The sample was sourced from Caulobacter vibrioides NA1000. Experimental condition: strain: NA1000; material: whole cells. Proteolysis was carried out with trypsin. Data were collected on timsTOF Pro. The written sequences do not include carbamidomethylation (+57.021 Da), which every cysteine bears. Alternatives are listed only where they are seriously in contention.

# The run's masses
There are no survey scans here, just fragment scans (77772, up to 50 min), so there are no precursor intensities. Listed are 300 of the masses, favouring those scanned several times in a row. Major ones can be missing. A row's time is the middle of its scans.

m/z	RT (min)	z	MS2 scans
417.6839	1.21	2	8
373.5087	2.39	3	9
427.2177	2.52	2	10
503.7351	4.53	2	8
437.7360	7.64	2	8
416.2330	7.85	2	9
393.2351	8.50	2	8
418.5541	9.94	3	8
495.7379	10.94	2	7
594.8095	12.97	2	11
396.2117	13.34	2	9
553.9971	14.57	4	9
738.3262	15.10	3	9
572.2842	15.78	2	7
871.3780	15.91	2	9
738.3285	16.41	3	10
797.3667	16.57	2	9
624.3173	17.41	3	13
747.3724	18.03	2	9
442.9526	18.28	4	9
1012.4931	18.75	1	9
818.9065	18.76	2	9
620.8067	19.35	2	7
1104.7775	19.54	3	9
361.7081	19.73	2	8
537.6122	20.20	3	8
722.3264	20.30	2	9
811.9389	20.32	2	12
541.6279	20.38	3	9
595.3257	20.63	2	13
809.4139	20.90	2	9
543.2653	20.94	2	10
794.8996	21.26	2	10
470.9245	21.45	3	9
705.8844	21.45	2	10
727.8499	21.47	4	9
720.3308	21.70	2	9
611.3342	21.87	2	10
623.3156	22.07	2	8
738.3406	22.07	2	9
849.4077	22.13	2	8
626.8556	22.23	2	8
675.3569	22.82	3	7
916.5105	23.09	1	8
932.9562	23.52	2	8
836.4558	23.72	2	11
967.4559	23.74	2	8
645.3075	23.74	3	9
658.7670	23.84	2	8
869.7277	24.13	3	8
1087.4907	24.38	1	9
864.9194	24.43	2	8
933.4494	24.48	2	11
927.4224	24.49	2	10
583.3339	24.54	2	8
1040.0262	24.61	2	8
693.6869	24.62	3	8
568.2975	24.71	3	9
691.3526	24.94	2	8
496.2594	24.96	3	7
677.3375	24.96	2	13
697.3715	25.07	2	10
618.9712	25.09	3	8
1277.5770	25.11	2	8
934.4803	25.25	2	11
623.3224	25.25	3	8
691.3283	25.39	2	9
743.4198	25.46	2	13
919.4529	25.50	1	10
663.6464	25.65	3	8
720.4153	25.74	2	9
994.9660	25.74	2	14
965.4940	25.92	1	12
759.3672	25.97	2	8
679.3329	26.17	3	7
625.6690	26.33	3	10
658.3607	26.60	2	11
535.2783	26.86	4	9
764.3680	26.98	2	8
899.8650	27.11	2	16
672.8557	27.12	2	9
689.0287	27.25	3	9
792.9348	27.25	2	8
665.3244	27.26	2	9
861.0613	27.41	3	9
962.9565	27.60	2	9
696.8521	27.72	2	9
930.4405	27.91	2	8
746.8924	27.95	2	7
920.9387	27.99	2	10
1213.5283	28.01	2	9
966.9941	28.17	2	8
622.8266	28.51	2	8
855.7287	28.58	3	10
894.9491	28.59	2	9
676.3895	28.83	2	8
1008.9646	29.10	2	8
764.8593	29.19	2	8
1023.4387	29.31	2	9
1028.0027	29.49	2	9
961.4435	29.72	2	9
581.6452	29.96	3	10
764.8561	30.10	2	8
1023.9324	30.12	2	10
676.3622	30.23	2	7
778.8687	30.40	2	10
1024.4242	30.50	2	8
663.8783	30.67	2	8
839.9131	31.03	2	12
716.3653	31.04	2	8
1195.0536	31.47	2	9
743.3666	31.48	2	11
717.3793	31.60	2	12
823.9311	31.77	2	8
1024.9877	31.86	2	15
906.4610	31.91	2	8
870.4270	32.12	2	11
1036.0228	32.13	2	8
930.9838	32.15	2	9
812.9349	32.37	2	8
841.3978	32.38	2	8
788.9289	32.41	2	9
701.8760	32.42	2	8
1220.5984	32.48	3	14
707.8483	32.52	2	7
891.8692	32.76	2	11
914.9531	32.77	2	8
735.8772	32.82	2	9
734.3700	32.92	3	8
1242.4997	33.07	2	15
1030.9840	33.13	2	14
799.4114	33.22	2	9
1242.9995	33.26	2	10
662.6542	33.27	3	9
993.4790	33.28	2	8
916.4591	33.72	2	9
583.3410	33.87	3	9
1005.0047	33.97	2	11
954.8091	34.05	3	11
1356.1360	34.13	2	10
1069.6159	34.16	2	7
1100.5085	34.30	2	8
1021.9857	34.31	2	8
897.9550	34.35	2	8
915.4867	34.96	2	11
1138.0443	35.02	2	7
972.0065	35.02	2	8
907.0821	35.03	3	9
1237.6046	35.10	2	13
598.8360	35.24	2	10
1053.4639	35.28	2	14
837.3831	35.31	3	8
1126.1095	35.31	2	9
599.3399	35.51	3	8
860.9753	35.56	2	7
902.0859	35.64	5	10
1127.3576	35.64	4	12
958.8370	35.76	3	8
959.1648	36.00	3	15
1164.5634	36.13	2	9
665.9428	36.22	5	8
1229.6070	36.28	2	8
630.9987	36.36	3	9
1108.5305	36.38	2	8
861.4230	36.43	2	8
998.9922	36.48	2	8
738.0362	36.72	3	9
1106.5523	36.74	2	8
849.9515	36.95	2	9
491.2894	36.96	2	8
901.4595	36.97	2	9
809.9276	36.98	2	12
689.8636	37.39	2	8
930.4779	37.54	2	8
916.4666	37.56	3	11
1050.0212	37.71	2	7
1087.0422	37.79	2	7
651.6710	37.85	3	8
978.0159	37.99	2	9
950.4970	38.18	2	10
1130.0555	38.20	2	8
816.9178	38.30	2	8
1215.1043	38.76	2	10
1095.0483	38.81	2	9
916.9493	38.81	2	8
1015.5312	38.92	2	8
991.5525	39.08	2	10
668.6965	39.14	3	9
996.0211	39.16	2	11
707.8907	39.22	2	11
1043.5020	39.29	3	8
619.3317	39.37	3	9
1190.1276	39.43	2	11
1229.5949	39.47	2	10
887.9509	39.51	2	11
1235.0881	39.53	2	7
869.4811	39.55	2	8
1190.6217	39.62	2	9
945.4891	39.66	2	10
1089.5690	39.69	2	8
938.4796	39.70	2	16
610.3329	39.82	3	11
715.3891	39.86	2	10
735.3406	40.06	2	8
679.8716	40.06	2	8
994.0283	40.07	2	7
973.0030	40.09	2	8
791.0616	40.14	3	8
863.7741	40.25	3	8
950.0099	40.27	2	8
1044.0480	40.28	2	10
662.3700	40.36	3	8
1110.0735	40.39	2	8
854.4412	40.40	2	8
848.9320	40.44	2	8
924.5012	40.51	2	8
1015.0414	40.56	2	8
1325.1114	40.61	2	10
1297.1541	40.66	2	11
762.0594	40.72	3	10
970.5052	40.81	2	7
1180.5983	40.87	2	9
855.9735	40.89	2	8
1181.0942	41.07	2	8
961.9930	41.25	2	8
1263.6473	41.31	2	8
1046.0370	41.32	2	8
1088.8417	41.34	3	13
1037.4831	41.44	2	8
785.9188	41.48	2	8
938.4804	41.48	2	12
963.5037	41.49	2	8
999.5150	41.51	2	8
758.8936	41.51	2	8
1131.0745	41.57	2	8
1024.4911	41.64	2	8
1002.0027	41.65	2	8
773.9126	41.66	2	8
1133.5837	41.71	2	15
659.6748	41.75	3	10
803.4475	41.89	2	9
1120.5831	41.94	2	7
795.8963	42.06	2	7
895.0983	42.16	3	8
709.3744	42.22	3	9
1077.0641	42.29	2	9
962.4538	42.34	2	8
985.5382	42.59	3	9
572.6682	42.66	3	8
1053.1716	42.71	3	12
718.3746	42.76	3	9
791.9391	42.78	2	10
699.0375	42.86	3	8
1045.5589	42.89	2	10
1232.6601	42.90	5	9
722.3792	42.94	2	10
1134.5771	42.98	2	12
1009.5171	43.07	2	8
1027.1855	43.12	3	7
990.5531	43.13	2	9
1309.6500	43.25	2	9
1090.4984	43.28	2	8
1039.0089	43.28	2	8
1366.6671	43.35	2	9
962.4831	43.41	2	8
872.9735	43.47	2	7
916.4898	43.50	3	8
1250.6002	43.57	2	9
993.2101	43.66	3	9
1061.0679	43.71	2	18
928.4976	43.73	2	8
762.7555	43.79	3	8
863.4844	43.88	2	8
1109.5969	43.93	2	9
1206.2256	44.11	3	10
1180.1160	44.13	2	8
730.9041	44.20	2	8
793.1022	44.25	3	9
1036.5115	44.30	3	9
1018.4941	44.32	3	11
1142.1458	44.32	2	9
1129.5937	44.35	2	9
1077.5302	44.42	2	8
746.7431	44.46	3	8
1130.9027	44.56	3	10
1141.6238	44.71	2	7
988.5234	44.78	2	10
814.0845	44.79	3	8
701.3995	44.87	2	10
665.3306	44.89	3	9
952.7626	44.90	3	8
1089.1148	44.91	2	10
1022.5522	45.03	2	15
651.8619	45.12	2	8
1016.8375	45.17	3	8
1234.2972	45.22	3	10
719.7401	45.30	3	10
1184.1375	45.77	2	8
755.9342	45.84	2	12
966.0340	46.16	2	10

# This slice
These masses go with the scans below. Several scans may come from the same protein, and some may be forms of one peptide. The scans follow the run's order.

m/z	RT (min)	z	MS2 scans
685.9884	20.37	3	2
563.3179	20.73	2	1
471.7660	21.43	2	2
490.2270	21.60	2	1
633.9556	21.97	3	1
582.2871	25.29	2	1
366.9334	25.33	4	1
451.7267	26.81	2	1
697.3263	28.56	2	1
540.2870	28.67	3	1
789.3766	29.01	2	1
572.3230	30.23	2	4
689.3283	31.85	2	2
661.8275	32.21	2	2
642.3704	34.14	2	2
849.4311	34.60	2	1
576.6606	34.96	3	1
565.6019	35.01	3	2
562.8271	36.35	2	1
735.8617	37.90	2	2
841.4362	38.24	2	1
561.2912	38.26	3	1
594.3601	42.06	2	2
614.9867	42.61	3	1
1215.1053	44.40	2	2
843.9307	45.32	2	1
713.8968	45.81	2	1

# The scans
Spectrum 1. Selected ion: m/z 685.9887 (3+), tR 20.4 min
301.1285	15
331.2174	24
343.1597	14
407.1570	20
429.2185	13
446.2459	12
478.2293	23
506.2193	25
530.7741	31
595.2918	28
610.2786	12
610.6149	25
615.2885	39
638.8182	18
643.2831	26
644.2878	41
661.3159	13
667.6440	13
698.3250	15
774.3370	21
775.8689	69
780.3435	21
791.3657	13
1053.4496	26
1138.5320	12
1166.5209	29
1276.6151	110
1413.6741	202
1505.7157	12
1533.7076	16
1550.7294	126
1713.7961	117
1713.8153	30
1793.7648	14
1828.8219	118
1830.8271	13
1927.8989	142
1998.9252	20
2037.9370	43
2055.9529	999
ID: GAVDYHHSEGLVETDDRR
Confidence in the match: confident
Source protein: Magnesium and cobalt efflux protein corB (CCNA_03112, A0A0H3CDZ1)
Explained peaks: prec 2055.9529 | y12 1413.6741 | y16 1927.8989 | y13 1550.7294 | y15 1828.8219 | y14 1713.7961 | y11 1276.6151 | y13^2 775.8689 | a6 615.2885 | y9^2 530.7741 | b11 1166.5209 | y10^2 595.2918 | b10 1053.4496 | b6 643.2831 | y15^3 iso1 610.6149 | b5 506.2193 | y2 331.2174 | a5 478.2293 | y6-NH3 774.3370 | b7 780.3435 | y17 1998.9252 | y13-NH3 1533.7076 | int YH 301.1285 | b4 343.1597 | y3-NH3 429.2185 | y6 791.3657 | y3 446.2459 | y15^3 610.2786 | a11 1138.5320

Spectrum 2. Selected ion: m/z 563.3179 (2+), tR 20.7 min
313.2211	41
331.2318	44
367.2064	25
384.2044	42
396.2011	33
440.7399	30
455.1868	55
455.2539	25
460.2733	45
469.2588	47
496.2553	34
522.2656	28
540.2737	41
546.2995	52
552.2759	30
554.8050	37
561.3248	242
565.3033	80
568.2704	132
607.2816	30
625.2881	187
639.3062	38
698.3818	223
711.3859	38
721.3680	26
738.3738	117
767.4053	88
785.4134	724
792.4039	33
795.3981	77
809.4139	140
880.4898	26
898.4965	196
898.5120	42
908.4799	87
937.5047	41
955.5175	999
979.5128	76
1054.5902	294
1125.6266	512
ID: AVGISHTELAK
Confidence in the match: confident
Source protein: Short-chain acyl-CoA hydrolase (CCNA_03342, A0A0H3CC32)
Explained peaks: y9 955.5175 | y7 785.4134 | prec 1125.6266 | y10 1054.5902 | y5 561.3248 | y6 698.3818 | y8 898.4965 | y7-H2O 767.4053 | b9 908.4799 | b6 565.3033 | b8 795.3981 | b10 979.5128 | int SHTE 455.1868 | y9-H2O^2 469.2588 | y4 460.2733 | y3 331.2318 | y7-H2O^2 384.2044 | y9-H2O 937.5047 | y3-H2O 313.2211 | prec-NH3^2 554.8050 | y8-H2O^2 440.7399 | y8-H2O 880.4898

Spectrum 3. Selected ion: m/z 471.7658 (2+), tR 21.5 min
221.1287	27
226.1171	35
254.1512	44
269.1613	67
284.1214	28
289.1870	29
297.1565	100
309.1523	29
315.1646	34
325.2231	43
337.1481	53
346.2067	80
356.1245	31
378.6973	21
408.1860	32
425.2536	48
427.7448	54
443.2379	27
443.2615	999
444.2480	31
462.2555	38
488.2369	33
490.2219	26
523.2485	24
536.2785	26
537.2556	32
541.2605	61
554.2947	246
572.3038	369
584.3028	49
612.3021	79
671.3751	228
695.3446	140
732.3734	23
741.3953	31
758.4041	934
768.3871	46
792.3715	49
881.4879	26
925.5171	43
ID: ALSVEPGAAK
Confidence in the match: confident
Source protein: 2-polyprenyl-6-methoxyphenol hydroxylase (CCNA_00106, A0A0H3C4H9)
Explained peaks: y5 443.2615 | y8 758.4041 | y6 572.3038 | y6-H2O 554.2947 | y7 671.3751 | int PGAA 297.1565 | y4 346.2067 | b3-H2O 254.1512 | int PGA 226.1171 | y3 289.1870 | int EPG 284.1214

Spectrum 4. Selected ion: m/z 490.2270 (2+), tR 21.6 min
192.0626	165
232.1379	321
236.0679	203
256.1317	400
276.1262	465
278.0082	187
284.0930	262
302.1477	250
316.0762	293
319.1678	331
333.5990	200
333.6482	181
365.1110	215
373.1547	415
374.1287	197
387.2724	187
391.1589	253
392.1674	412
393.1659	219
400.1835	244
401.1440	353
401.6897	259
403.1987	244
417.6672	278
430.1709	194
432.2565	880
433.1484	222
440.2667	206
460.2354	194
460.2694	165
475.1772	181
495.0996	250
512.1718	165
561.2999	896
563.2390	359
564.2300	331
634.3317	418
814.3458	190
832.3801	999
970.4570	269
ID: FDS[-18.0106]SEISGR
Confidence in the match: unlikely
Competing matches: FDSS[-18.0106]EISGR (unlikely); FD[-18.0106]SSEISGR (unlikely)
Source protein: 2-polyprenyl-6-methoxyphenol hydroxylase (CCNA_00106, A0A0H3C4H9)
Explained peaks (top candidate): y8 832.3801 | y5 561.2999 | y4 432.2565 | b4-H2O 401.1440 | y2 232.1379 | y3-NH3 302.1477

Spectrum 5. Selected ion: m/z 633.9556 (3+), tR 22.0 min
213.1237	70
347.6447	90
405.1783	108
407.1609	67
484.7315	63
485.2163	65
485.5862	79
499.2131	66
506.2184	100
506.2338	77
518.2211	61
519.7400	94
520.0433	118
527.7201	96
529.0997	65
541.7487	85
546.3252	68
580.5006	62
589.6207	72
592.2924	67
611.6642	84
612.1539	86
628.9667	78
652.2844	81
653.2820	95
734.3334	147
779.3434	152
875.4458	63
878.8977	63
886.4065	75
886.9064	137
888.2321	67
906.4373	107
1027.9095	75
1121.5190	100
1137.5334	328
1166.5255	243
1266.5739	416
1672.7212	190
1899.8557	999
Relative to scan 1, the neutral mass is about 156.10 Da lighter. The peaks in common include scan 1's b5 and b11. Shifted by that mass: scan 1's y15 to 1672.7212 (y14 here).
ID: GAVDYHHSEGLVETDDR
Confidence in the match: probable
Source protein: Magnesium and cobalt efflux protein corB (CCNA_03112, A0A0H3CDZ1)
Explained peaks: prec 1899.8557 | b11 1166.5255 | y14 1672.7212 | y13^2 779.3434 | y6 734.3334 | y15^2 iso1 886.9064 | y3 405.1783 | b5 506.2184 | y15^2 886.4065 | b10-H2O^2 518.2211

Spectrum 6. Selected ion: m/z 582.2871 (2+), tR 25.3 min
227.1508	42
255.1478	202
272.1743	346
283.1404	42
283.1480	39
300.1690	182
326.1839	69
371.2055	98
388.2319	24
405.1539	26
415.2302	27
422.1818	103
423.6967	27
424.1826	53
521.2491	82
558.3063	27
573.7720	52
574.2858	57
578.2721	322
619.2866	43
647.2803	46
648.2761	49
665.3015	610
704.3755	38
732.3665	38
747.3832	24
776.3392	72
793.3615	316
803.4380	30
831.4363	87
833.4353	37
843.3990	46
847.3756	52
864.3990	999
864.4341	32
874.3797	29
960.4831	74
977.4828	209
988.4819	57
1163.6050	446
ID: WLAQSGVCSR
Confidence in the match: confident
Source protein: Dual-specificity RNA pseudouridine synthase RluF (CCNA_00898, A0A0H3C4W2)
Explained peaks: y8 864.3990 | y6 665.3015 | a2 272.1743 | y5 578.2721 | y7 793.3615 | y9 977.4828 | b2 300.1690 | y3 422.1818 | b3 371.2055 | y4 521.2491 | y7-NH3 776.3392 | y8-NH3 847.3756 | prec-NH3^2 573.7720 | y6-NH3 648.2761 | y8-H2O^2 423.6967 | y3-NH3 405.1539
Further peaks fit a co-eluting peptide: RDEAFLVEGK, charge 2, m/z 582.31; its peaks: b5 619.2866 | b6 732.3665 | b7 831.4363 | b8 960.4831

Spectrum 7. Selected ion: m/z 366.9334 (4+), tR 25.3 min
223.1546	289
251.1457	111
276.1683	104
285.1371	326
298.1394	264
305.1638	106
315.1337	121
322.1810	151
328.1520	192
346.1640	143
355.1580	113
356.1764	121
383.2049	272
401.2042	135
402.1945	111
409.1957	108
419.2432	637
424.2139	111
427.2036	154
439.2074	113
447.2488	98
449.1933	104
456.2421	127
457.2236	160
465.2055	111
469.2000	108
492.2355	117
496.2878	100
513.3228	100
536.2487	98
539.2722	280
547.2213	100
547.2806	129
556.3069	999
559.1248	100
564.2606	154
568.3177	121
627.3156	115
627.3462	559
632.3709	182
ID: QAGPEAFHAHLMR
Confidence in the match: probable
Source protein: 2-polyprenyl-6-methoxyphenol hydroxylase (CCNA_00106, A0A0H3C4H9)
Explained peaks: y4 556.3069 | y3 419.2432 | y5 627.3462 | y4-NH3 539.2722 | int PEA 298.1394 | int HAH 346.1640 | y9-H2O^2 547.2806 | y7^2 456.2421 | b5-H2O 465.2055 | b6-H2O 536.2487

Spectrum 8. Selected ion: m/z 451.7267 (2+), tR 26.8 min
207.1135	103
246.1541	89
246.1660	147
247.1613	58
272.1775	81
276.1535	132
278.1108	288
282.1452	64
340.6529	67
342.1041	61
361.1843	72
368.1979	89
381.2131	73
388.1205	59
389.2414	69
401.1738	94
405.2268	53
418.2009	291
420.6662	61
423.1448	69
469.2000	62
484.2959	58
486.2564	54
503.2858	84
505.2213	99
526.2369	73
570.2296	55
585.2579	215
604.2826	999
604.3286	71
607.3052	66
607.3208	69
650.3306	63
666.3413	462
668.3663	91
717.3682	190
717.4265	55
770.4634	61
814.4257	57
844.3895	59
ID: ANLWGDAR
Confidence in the match: confident
Source protein: Dual-specificity RNA pseudouridine synthase RluF (CCNA_00898, A0A0H3C4W2)
Explained peaks: y5 604.2826 | y4 418.2009 | y6 717.3682 | y4-NH3 401.1738 | y2 246.1541 | y3 361.1843 | b3-NH3 282.1452

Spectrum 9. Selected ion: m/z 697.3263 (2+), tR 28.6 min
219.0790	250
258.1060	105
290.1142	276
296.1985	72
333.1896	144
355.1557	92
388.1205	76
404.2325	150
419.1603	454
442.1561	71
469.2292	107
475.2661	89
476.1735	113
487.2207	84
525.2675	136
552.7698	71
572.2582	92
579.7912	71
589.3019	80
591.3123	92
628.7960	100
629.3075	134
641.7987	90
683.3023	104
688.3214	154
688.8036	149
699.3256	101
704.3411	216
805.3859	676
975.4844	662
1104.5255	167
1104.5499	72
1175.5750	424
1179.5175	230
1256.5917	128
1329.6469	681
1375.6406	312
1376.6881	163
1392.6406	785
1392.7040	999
ID: M[+15.9949]AAEGLTDNAAWK
Confidence in the match: confident
Source protein: Histidine--tRNA ligase (hisS, Q9A2P3)
Explained peaks: y7 805.3859 | y9 975.4844 | b4 419.1603 | y11 1175.5750 | b3 290.1142 | b2 219.0790 | y6 704.3411 | y10 1104.5255 | prec-H2O^2 688.3214 | y3 404.2325 | prec-NH3^2 688.8036 | y2 333.1896 | b6-CH4SO 525.2675 | b5 476.1735 | int AEG 258.1060 | y4 475.2661 | y5 589.3019 | y10^2 552.7698

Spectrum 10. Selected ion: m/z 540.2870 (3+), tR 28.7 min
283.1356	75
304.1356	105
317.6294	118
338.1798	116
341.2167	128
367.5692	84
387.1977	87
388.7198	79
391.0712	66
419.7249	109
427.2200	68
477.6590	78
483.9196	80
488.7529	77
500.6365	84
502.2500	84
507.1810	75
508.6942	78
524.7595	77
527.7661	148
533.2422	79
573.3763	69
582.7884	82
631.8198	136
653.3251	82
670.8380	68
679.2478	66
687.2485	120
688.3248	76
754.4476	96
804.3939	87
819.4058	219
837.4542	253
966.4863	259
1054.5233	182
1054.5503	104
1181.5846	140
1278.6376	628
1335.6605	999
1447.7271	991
ID: AVIGPQSELEKEYR
Confidence in the match: probable
Source protein: Dual-specificity RNA pseudouridine synthase RluF (CCNA_00898, A0A0H3C4W2)
Explained peaks: y11 1335.6605 | y10 1278.6376 | y7 966.4863 | y6 837.4542 | y9 1181.5846 | b4 341.2167 | y2 338.1798 | y9-NH3^2 582.7884

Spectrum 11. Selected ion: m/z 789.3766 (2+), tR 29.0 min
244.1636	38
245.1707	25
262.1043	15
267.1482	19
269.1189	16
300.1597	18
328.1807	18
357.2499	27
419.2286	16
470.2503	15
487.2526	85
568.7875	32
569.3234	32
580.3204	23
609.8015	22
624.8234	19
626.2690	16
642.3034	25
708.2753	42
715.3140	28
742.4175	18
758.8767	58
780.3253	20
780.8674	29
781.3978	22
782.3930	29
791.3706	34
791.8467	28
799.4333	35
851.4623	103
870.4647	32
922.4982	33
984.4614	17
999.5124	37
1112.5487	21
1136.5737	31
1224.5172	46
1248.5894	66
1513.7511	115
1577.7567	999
ID: FFM[+15.9949]HEAGGGVGDLPK
Confidence in the match: confident
Source protein: 2-polyprenyl-6-methoxyphenol hydroxylase (CCNA_00106, A0A0H3C4H9)
Explained peaks: b5 708.2753 | y2 244.1636 | y11 999.5124 | y9 799.4333 | y12^2 568.7875 | y10 870.4647 | y12 1136.5737 | y9-NH3 782.3930 | prec-NH3^2 780.8674 | y3 357.2499 | y13^2 642.3034 | a2 267.1482 | y8 742.4175

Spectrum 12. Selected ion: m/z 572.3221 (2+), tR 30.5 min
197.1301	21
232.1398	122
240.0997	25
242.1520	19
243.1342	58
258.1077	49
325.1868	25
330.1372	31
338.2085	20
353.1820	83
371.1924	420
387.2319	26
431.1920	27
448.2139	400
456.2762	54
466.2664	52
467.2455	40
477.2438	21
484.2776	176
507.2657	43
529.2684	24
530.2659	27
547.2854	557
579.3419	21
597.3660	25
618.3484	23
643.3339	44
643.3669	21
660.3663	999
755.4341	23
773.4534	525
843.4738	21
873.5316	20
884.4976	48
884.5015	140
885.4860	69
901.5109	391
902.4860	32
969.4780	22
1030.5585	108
ID: IEQILVTDGR
Confidence in the match: confident
Source protein: 2-polyprenyl-6-methoxyphenol hydroxylase (CCNA_00106, A0A0H3C4H9)
Explained peaks: y6 660.3663 | y5 547.2854 | y7 773.4534 | b3 371.1924 | y4 448.2139 | y8 901.5109 | b4 484.2776 | y2 232.1398 | y9 1030.5585 | b3-H2O 353.1820 | b2 243.1342 | b4-H2O 466.2664 | int EQ 258.1077 | y8-NH3 884.4976 | y6-NH3 643.3339 | y9-NH3^2 507.2657 | b4-NH3 467.2455 | y3-NH3 330.1372 | y4-NH3 431.1920 | y5-NH3 530.2659 | y7^2 387.2319 | b5 597.3660 | int EQ-H2O 240.0997 | y5-H2O 529.2684 | y7-H2O 755.4341 | b5-H2O 579.3419 | int QI 242.1520

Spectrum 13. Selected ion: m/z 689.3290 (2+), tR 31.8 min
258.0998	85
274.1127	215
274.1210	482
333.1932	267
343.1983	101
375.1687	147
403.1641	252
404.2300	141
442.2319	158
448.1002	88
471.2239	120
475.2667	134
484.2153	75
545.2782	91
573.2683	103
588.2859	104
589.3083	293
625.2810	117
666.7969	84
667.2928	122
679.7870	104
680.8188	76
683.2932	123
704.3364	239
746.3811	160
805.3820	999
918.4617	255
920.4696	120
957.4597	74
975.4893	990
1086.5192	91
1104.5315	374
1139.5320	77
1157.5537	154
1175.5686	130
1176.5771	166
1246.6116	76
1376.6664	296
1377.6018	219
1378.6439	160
Against scan 9, this peptide measures about 15.99 Da lighter. The peaks in common include that scan's y3, y4, y5, y6, y7, y9, y10 and y11. Shifted by that mass: scan 9's b3 to 274.1210, b4 to 403.1641.
ID: MAAEGLTDNAAWK
Confidence in the match: confident
Source protein: Histidine--tRNA ligase (hisS, Q9A2P3)
Explained peaks: y7 805.3820 | y9 975.4893 | b3 274.1210 | y10 1104.5315 | y5 589.3083 | y2 333.1932 | y8 918.4617 | b4 403.1641 | y6 704.3364 | y11 iso1 1176.5771 | y11-H2O 1157.5537 | a4 375.1687 | y3 404.2300 | y4 475.2667 | y11 1175.5686 | y11^2 588.2859 | b6 573.2683 | y10-H2O 1086.5192 | a6 545.2782 | prec-NH3^2 680.8188 | y12 1246.6116

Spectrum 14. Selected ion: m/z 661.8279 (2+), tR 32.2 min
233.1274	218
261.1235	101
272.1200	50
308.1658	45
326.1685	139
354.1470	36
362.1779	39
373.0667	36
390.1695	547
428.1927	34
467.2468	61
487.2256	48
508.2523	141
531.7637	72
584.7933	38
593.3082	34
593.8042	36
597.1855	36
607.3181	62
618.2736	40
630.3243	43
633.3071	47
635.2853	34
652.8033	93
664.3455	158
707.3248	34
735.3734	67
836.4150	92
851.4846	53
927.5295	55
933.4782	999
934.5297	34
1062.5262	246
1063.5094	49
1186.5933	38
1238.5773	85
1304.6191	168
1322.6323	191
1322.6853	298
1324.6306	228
ID: M[+15.9949]IEPTAGVFEGR
Confidence in the match: confident
Source protein: Short-chain acyl-CoA hydrolase (CCNA_03342, A0A0H3CC32)
Explained peaks: y9 933.4782 | b3 390.1695 | y10 1062.5262 | a2 233.1274 | prec 1322.6323 | y6 664.3455 | y4 508.2523 | b3-CH4SO 326.1685 | b2 261.1235 | y8 836.4150 | y10^2 531.7637 | y7 735.3734 | y5 607.3181 | y9^2 467.2468 | b4 487.2256 | a3 362.1779

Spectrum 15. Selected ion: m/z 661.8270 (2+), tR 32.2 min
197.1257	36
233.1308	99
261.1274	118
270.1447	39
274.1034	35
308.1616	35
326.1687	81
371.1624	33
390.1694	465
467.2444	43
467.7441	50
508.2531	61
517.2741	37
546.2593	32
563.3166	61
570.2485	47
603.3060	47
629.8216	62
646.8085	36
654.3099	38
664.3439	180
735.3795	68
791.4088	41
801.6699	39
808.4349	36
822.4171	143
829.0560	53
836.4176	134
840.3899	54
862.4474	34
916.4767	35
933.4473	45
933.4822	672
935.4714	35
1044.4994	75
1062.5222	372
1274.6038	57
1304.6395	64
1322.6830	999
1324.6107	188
Same precursor as scan 14 and at about the same time. Shared peaks include scan 14's b2, b3, y4, y6, y7, y9, y9^2 and y10.
ID: M[+15.9949]IEPTAGVFEGR
Confidence in the match: confident
Source protein: Short-chain acyl-CoA hydrolase (CCNA_03342, A0A0H3CC32)
Explained peaks: y9 933.4822 | b3 390.1694 | y10 1062.5222 | y6 664.3439 | b2 261.1274 | a2 233.1308 | y7 735.3795 | y4 508.2531 | y9^2 iso1 467.7441 | y9^2 467.2444 | int PTA 270.1447

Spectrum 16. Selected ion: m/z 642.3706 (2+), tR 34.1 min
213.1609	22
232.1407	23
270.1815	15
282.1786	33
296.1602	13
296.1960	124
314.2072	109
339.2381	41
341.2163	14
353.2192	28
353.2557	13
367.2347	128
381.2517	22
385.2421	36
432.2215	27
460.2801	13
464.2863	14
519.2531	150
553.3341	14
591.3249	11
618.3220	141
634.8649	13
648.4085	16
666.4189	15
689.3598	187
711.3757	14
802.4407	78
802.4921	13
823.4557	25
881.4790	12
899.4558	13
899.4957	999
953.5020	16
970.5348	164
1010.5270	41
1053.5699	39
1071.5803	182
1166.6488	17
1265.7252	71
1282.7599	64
ID: VLTAPLAVSAEGR
Confidence in the match: confident
Source protein: 2-polyprenyl-6-methoxyphenol hydroxylase (CCNA_00106, A0A0H3C4H9)
Explained peaks: y9 899.4957 | y7 689.3598 | y11 1071.5803 | y10 970.5348 | y5 519.2531 | y6 618.3220 | b4-H2O 367.2347 | b3-H2O 296.1960 | b3 314.2072 | y8 802.4407 | y11-H2O 1053.5699 | b4 385.2421 | int APLA 353.2192 | y4 432.2215 | y2 232.1407 | int PLAV 381.2517 | b2 213.1609 | y12-H2O 1166.6488 | b7-H2O 648.4085 | y10-NH3 953.5020 | b7 666.4189 | b5-H2O 464.2863 | y9-H2O 881.4790

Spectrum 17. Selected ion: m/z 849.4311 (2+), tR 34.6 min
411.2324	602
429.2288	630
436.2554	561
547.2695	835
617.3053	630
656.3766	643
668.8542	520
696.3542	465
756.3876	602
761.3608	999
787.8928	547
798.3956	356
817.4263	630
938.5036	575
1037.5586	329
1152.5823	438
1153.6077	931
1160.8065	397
ID: LDM[+15.9949]AVDVLAAHEEIR
Confidence in the match: possible
Source protein: Magnesium and cobalt efflux protein corB (CCNA_03112, A0A0H3CDZ1), if the peptide is right
Explained peaks: prec-CH4SO^2 817.4263 | y8 938.5036 | b7-CH4SO 696.3542 | b11 1152.5823 | y9 1037.5586

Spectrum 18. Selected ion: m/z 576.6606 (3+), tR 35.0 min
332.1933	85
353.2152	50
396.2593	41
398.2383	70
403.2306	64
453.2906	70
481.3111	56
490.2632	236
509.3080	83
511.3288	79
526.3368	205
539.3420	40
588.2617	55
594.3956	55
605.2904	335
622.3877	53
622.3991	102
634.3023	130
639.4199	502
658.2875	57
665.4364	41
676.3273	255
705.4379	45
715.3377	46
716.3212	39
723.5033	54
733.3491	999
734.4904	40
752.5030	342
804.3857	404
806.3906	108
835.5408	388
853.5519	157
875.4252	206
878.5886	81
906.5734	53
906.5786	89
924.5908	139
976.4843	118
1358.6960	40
ID: KLLNGLLTAAGADSAGQK
Confidence in the match: confident
Source protein: Histidine--tRNA ligase (hisS, Q9A2P3)
Explained peaks: y8 733.3491 | b6 639.4199 | y9 804.3857 | b8-H2O 835.5408 | b7 752.5030 | y6 605.2904 | y7 676.3273 | y5 490.2632 | y10 875.4252 | b5 526.3368 | b8 853.5519 | b9 924.5908 | b9-H2O 906.5786 | y3 332.1933 | b5-NH3 509.3080 | int LLNG 398.2383 | y4 403.2306 | y6-NH3 588.2617 | b6-NH3 622.3877 | y8-H2O 715.3377 | b7-H2O 734.4904 | y8-NH3 716.3212

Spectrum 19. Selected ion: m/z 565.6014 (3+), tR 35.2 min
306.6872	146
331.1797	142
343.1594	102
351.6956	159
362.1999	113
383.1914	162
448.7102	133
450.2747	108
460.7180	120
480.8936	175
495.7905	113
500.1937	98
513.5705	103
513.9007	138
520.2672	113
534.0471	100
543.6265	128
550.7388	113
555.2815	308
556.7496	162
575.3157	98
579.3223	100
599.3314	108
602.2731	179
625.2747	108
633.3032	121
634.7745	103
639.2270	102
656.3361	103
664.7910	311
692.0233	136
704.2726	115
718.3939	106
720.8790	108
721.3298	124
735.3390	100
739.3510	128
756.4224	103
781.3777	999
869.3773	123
ID: VGPLDLGDM[+15.9949]PEGHWR
Confidence in the match: probable
Source protein: Dual-specificity RNA pseudouridine synthase RluF (CCNA_00898, A0A0H3C4W2)
Explained peaks: y6 781.3777 | y11^2 664.7910 | y4 555.2815 | int GPLD 383.1914 | y12^2 721.3298 | y9^2 550.7388

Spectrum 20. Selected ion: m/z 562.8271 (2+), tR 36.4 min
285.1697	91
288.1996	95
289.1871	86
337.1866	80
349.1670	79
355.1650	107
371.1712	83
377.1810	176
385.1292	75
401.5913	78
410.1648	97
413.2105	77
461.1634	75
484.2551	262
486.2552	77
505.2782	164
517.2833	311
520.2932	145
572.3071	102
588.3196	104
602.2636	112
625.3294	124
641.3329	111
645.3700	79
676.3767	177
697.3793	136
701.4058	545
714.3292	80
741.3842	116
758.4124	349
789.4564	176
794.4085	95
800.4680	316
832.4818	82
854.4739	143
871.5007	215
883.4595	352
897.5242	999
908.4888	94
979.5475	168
ID: NIPVIAPMAAK
Confidence in the match: confident
Source protein: 2-polyprenyl-6-methoxyphenol hydroxylase (CCNA_00106, A0A0H3C4H9)
Explained peaks: y9 897.5242 | y7 701.4058 | y8 800.4680 | y5 517.2833 | y6 588.3196 | y3 289.1871

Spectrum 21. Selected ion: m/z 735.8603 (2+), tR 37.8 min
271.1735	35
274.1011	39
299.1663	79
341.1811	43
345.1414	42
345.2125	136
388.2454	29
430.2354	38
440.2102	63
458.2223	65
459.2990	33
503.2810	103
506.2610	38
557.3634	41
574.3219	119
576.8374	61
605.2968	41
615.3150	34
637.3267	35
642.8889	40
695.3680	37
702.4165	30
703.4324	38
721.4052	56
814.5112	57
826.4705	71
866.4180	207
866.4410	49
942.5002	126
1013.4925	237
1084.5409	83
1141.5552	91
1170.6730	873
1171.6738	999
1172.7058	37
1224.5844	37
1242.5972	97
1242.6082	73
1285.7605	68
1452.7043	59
ID: LDTGAFEYADALGK
Confidence in the match: confident
Source protein: Histidine--tRNA ligase (hisS, Q9A2P3)
Explained peaks: y9 1013.4925 | y8 866.4180 | y6 574.3219 | y5 503.2810 | y12 1242.5972 | y11 1141.5552 | y10 1084.5409 | b5 458.2223 | b5-H2O 440.2102 | int DTGA 345.1414 | b6 605.2968 | int DTG 274.1011 | y12-H2O 1224.5844

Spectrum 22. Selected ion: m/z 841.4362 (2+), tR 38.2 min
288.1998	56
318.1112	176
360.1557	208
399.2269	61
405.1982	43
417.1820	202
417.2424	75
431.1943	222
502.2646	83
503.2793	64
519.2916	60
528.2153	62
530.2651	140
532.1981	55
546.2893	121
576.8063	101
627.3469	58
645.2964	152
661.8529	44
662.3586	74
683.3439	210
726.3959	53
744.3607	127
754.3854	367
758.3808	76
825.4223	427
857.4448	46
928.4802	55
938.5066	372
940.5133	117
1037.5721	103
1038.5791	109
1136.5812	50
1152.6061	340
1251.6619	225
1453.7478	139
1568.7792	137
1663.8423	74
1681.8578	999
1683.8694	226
ID: LDMAVDVLAAHEEIR
Confidence in the match: confident
Source protein: Magnesium and cobalt efflux protein corB (CCNA_03112, A0A0H3CDZ1)
Explained peaks: prec 1681.8578 | y7 825.4223 | y8 938.5066 | y6 754.3854 | y10 1152.6061 | y11 1251.6619 | b4 431.1943 | y5 683.3439 | b3 360.1557 | int DMAV 417.1820 | int DMA 318.1112 | b6 645.2964 | b5 530.2651 | y13 1453.7478 | y14 1568.7792 | b7 744.3607 | y4 546.2893 | y9 iso1 1038.5791 | y9 1037.5721 | y10^2 576.8063 | y3 417.2424 | int DVLA 399.2269 | y9^2 519.2916 | y2 288.1998 | b9 928.4802 | b11 1136.5812 | b8 857.4448 | y12^2 661.8529

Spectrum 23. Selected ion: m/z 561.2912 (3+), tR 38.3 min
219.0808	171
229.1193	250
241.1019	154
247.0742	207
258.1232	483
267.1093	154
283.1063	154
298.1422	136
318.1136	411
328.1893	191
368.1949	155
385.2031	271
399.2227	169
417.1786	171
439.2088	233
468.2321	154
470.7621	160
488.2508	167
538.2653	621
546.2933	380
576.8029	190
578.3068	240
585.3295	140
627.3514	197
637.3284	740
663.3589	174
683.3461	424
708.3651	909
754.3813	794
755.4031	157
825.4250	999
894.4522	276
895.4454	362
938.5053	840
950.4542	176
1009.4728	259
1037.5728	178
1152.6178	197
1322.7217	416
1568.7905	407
Same neutral mass as scan 22, in a different charge state and at about the same time. The peaks in common include that scan's y5, y6, y7, y8, y9, y10, y10^2 and y14.
ID: LDMAVDVLAAHEEIR
Confidence in the match: confident
Source protein: Magnesium and cobalt efflux protein corB (CCNA_03112, A0A0H3CDZ1)
Explained peaks: y7 825.4250 | y8 938.5053 | y6 754.3813 | y5 683.3461 | y12 1322.7217 | int DMA 318.1136 | y14 1568.7905 | y4 546.2933 | b2 229.1193 | y10 1152.6178 | int DVL 328.1893 | y10^2 576.8029 | y9 1037.5728 | int DMAV 417.1786 | int DVLA 399.2227

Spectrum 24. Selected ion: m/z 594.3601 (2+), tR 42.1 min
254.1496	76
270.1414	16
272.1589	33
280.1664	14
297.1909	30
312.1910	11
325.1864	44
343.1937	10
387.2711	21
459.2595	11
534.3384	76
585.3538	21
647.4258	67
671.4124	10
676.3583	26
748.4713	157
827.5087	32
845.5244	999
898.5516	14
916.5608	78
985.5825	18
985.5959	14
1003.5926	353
ID: ALSAPTLFIVR
Confidence in the match: confident
Source protein: Magnesium and cobalt efflux protein corB (CCNA_03112, A0A0H3CDZ1)
Explained peaks: y7 845.5244 | y9 1003.5926 | y6 748.4713 | y8 916.5608 | b3-H2O 254.1496 | y4 534.3384 | y5 647.4258 | b4-H2O 325.1864 | b3 272.1589 | y7-H2O 827.5087 | y3 387.2711 | prec-H2O^2 585.3538 | y9-H2O 985.5825 | y8-H2O 898.5516 | int PTLF 459.2595 | int PTL 312.1910 | int PTLFIV 671.4124 | b4 343.1937

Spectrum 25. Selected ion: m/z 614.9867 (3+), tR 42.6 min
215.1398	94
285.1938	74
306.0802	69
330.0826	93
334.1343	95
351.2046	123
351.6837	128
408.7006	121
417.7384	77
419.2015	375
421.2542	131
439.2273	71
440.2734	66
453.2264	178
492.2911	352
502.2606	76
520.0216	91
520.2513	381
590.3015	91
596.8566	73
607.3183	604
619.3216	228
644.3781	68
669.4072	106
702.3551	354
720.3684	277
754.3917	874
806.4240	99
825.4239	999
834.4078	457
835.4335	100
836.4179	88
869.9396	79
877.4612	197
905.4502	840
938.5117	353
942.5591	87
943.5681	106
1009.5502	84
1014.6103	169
ID: RFDTVTNALAFDAFVR
Confidence in the match: confident
Source protein: 2-polyprenyl-6-methoxyphenol hydroxylase (CCNA_00106, A0A0H3C4H9)
Explained peaks: y7 825.4239 | y6 754.3917 | b8 905.4502 | y5 607.3183 | b7 834.4078 | b4 520.2513 | b3 419.2015 | b6-H2O 702.3551 | y8 938.5117 | y4 492.2911 | b6 720.3684 | b5 619.3216 | b8^2 453.2264 | y3 421.2542 | b6-H2O^2 351.6837 | b7-H2O^2 408.7006 | y5-NH3 590.3015 | y9 1009.5502

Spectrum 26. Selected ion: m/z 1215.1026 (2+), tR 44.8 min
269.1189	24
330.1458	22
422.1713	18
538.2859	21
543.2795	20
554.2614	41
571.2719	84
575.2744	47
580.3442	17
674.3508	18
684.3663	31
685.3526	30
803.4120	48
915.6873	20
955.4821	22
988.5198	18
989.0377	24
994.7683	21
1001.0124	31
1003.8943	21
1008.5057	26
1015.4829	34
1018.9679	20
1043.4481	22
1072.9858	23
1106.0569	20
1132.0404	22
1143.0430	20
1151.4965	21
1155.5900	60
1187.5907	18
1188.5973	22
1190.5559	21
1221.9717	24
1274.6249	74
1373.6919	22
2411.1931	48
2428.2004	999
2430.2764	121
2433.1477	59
ID: EAEQLISDGLVSIDGEVVEDVGR
Confidence in the match: probable
Source protein: Dual-specificity RNA pseudouridine synthase RluF (CCNA_00898, A0A0H3C4W2)
Explained peaks: b5 571.2719 | y12 1274.6249 | b11 1155.5900 | y5 575.2744 | y11 iso1 1188.5973 | y13 1373.6919 | a5 543.2795 | y21-H2O^2 1106.0569 | y6 674.3508 | y11 1187.5907

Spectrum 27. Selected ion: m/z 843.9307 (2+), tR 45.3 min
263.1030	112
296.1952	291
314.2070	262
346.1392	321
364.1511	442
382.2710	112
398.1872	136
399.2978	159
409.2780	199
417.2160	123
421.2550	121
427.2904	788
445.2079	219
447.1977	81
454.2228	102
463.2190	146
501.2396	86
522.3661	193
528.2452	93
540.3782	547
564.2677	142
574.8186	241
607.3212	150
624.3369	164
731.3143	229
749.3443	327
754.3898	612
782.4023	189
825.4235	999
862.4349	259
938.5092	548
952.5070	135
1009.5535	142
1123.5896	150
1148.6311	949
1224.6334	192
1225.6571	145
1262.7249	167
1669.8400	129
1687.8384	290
Relative to scan 25, this peptide measures about 156.09 Da lighter. The peaks in common include that scan's y3, y5, y6, y7, y8 and y9. Shifted by that mass: scan 25's b3 to 263.1030 (b2 here), b4 to 364.1511 (b3 here), b5 to 463.2190 (b4 here), b6 to 564.2677 (b5 here), b8 to 749.3443 (b7 here).
ID: FDTVTNALAFDAFVR
Confidence in the match: confident
Source protein: 2-polyprenyl-6-methoxyphenol hydroxylase (CCNA_00106, A0A0H3C4H9)
Explained peaks: y7 825.4235 | y6 754.3898 | y8 938.5092 | b3 364.1511 | b7 749.3443 | b3-H2O 346.1392 | b8 862.4349 | b4-H2O 445.2079 | y11 1224.6334 | y10 1123.5896 | y5 607.3212 | b4 463.2190 | b5 564.2677 | y9 1009.5535 | y3 421.2550 | b2 263.1030
Further peaks fit a co-eluting peptide: LSLLLPVVAGTPAPDPK, charge 2, m/z 844.50; its peaks: b3 314.2070 | b4 427.2904 | b5 540.3782 | y6 624.3369 | y8 782.4023 | y10 952.5070 | y12 1148.6311

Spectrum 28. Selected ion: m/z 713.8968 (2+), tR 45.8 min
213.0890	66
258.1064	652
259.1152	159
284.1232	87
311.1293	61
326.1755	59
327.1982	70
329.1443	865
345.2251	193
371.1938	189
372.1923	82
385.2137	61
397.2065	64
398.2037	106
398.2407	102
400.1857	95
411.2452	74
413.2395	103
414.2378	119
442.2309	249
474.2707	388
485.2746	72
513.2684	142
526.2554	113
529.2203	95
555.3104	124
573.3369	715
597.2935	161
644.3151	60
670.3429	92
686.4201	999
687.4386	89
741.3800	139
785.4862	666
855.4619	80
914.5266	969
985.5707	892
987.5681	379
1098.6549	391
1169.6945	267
ID: DAAALAEVLVEAVR
Confidence in the match: confident
Source protein: 2-polyprenyl-6-methoxyphenol hydroxylase (CCNA_00106, A0A0H3C4H9)
Explained peaks: y6 686.4201 | y8 914.5266 | y9 985.5707 | b4 329.1443 | y5 573.3369 | y7 785.4862 | b3 258.1064 | y10 1098.6549 | y4 474.2707 | y11 1169.6945 | b5 442.2309 | y3 345.2251 | b6 513.2684 | b8 741.3800 | a5 414.2378 | int LAEV 413.2395 | a6 485.2746

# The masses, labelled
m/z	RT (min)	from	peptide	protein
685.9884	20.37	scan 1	GAVDYHHSEGLVETDDRR	Magnesium and cobalt efflux protein corB (A0A0H3CDZ1)
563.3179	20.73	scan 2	AVGISHTELAK	Short-chain acyl-CoA hydrolase (A0A0H3CC32)
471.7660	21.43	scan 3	ALSVEPGAAK	2-polyprenyl-6-methoxyphenol hydroxylase (A0A0H3C4H9)
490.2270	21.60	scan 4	FDS[-18.0106]SEISGR (site uncertain)	2-polyprenyl-6-methoxyphenol hydroxylase (A0A0H3C4H9)
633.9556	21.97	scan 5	GAVDYHHSEGLVETDDR	Magnesium and cobalt efflux protein corB (A0A0H3CDZ1)
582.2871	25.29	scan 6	WLAQSGVCSR	Dual-specificity RNA pseudouridine synthase RluF (A0A0H3C4W2)
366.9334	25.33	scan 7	QAGPEAFHAHLMR	2-polyprenyl-6-methoxyphenol hydroxylase (A0A0H3C4H9)
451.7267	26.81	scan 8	ANLWGDAR	Dual-specificity RNA pseudouridine synthase RluF (A0A0H3C4W2)
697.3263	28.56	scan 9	M[+15.9949]AAEGLTDNAAWK	hisS
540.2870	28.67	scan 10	AVIGPQSELEKEYR	Dual-specificity RNA pseudouridine synthase RluF (A0A0H3C4W2)
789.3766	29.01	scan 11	FFM[+15.9949]HEAGGGVGDLPK	2-polyprenyl-6-methoxyphenol hydroxylase (A0A0H3C4H9)
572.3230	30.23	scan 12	IEQILVTDGR	2-polyprenyl-6-methoxyphenol hydroxylase (A0A0H3C4H9)
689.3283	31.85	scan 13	MAAEGLTDNAAWK	hisS
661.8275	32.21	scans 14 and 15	M[+15.9949]IEPTAGVFEGR	Short-chain acyl-CoA hydrolase (A0A0H3CC32)
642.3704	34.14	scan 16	VLTAPLAVSAEGR	2-polyprenyl-6-methoxyphenol hydroxylase (A0A0H3C4H9)
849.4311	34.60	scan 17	LDM[+15.9949]AVDVLAAHEEIR (uncertain)	Magnesium and cobalt efflux protein corB (A0A0H3CDZ1), if the peptide is right
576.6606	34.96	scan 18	KLLNGLLTAAGADSAGQK	hisS
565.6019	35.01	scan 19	VGPLDLGDM[+15.9949]PEGHWR	Dual-specificity RNA pseudouridine synthase RluF (A0A0H3C4W2)
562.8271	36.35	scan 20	NIPVIAPMAAK	2-polyprenyl-6-methoxyphenol hydroxylase (A0A0H3C4H9)
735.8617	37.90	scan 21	LDTGAFEYADALGK	hisS
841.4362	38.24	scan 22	LDMAVDVLAAHEEIR	Magnesium and cobalt efflux protein corB (A0A0H3CDZ1)
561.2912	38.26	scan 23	LDMAVDVLAAHEEIR	Magnesium and cobalt efflux protein corB (A0A0H3CDZ1)
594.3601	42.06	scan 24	ALSAPTLFIVR	Magnesium and cobalt efflux protein corB (A0A0H3CDZ1)
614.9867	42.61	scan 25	RFDTVTNALAFDAFVR	2-polyprenyl-6-methoxyphenol hydroxylase (A0A0H3C4H9)
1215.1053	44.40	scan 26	EAEQLISDGLVSIDGEVVEDVGR	Dual-specificity RNA pseudouridine synthase RluF (A0A0H3C4W2)
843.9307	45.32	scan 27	FDTVTNALAFDAFVR	2-polyprenyl-6-methoxyphenol hydroxylase (A0A0H3C4H9)
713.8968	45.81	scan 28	DAAALAEVLVEAVR	2-polyprenyl-6-methoxyphenol hydroxylase (A0A0H3C4H9)

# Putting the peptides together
- Scans 1, 5, 22, 23 and 24: 4 peptides of Magnesium and cobalt efflux protein corB (CCNA_03112, A0A0H3CDZ1). These scans cover residues 127-137 and 161-193 of its 428 residues. Scan 17 may belong here too.
- Scans 2, 14 and 15: 2 peptides of Short-chain acyl-CoA hydrolase (CCNA_03342, A0A0H3CC32). These scans cover residues 1-12 and 50-60 of its 147 residues.
- Scans 3, 4, 7, 11, 12, 16, 20, 25, 27 and 28: 10 peptides of 2-polyprenyl-6-methoxyphenol hydroxylase (CCNA_00106, A0A0H3C4H9). These scans cover residues 83-92, 108-116, 143-163, 171-183, 255-267, 324-337, 356-371 and 400-414 of its 421 residues.
- Scans 6, 8, 10, 19 and 26: 5 peptides of Dual-specificity RNA pseudouridine synthase RluF (CCNA_00898, A0A0H3C4W2). These scans cover residues 18-27, 29-51, 102-109, 145-158 and 228-242 of its 255 residues.
- Scans 9, 13, 18 and 21: 3 peptides of Histidine--tRNA ligase (hisS, Q9A2P3). These scans cover residues 52-65, 180-197 and 459-471 of its 495 residues.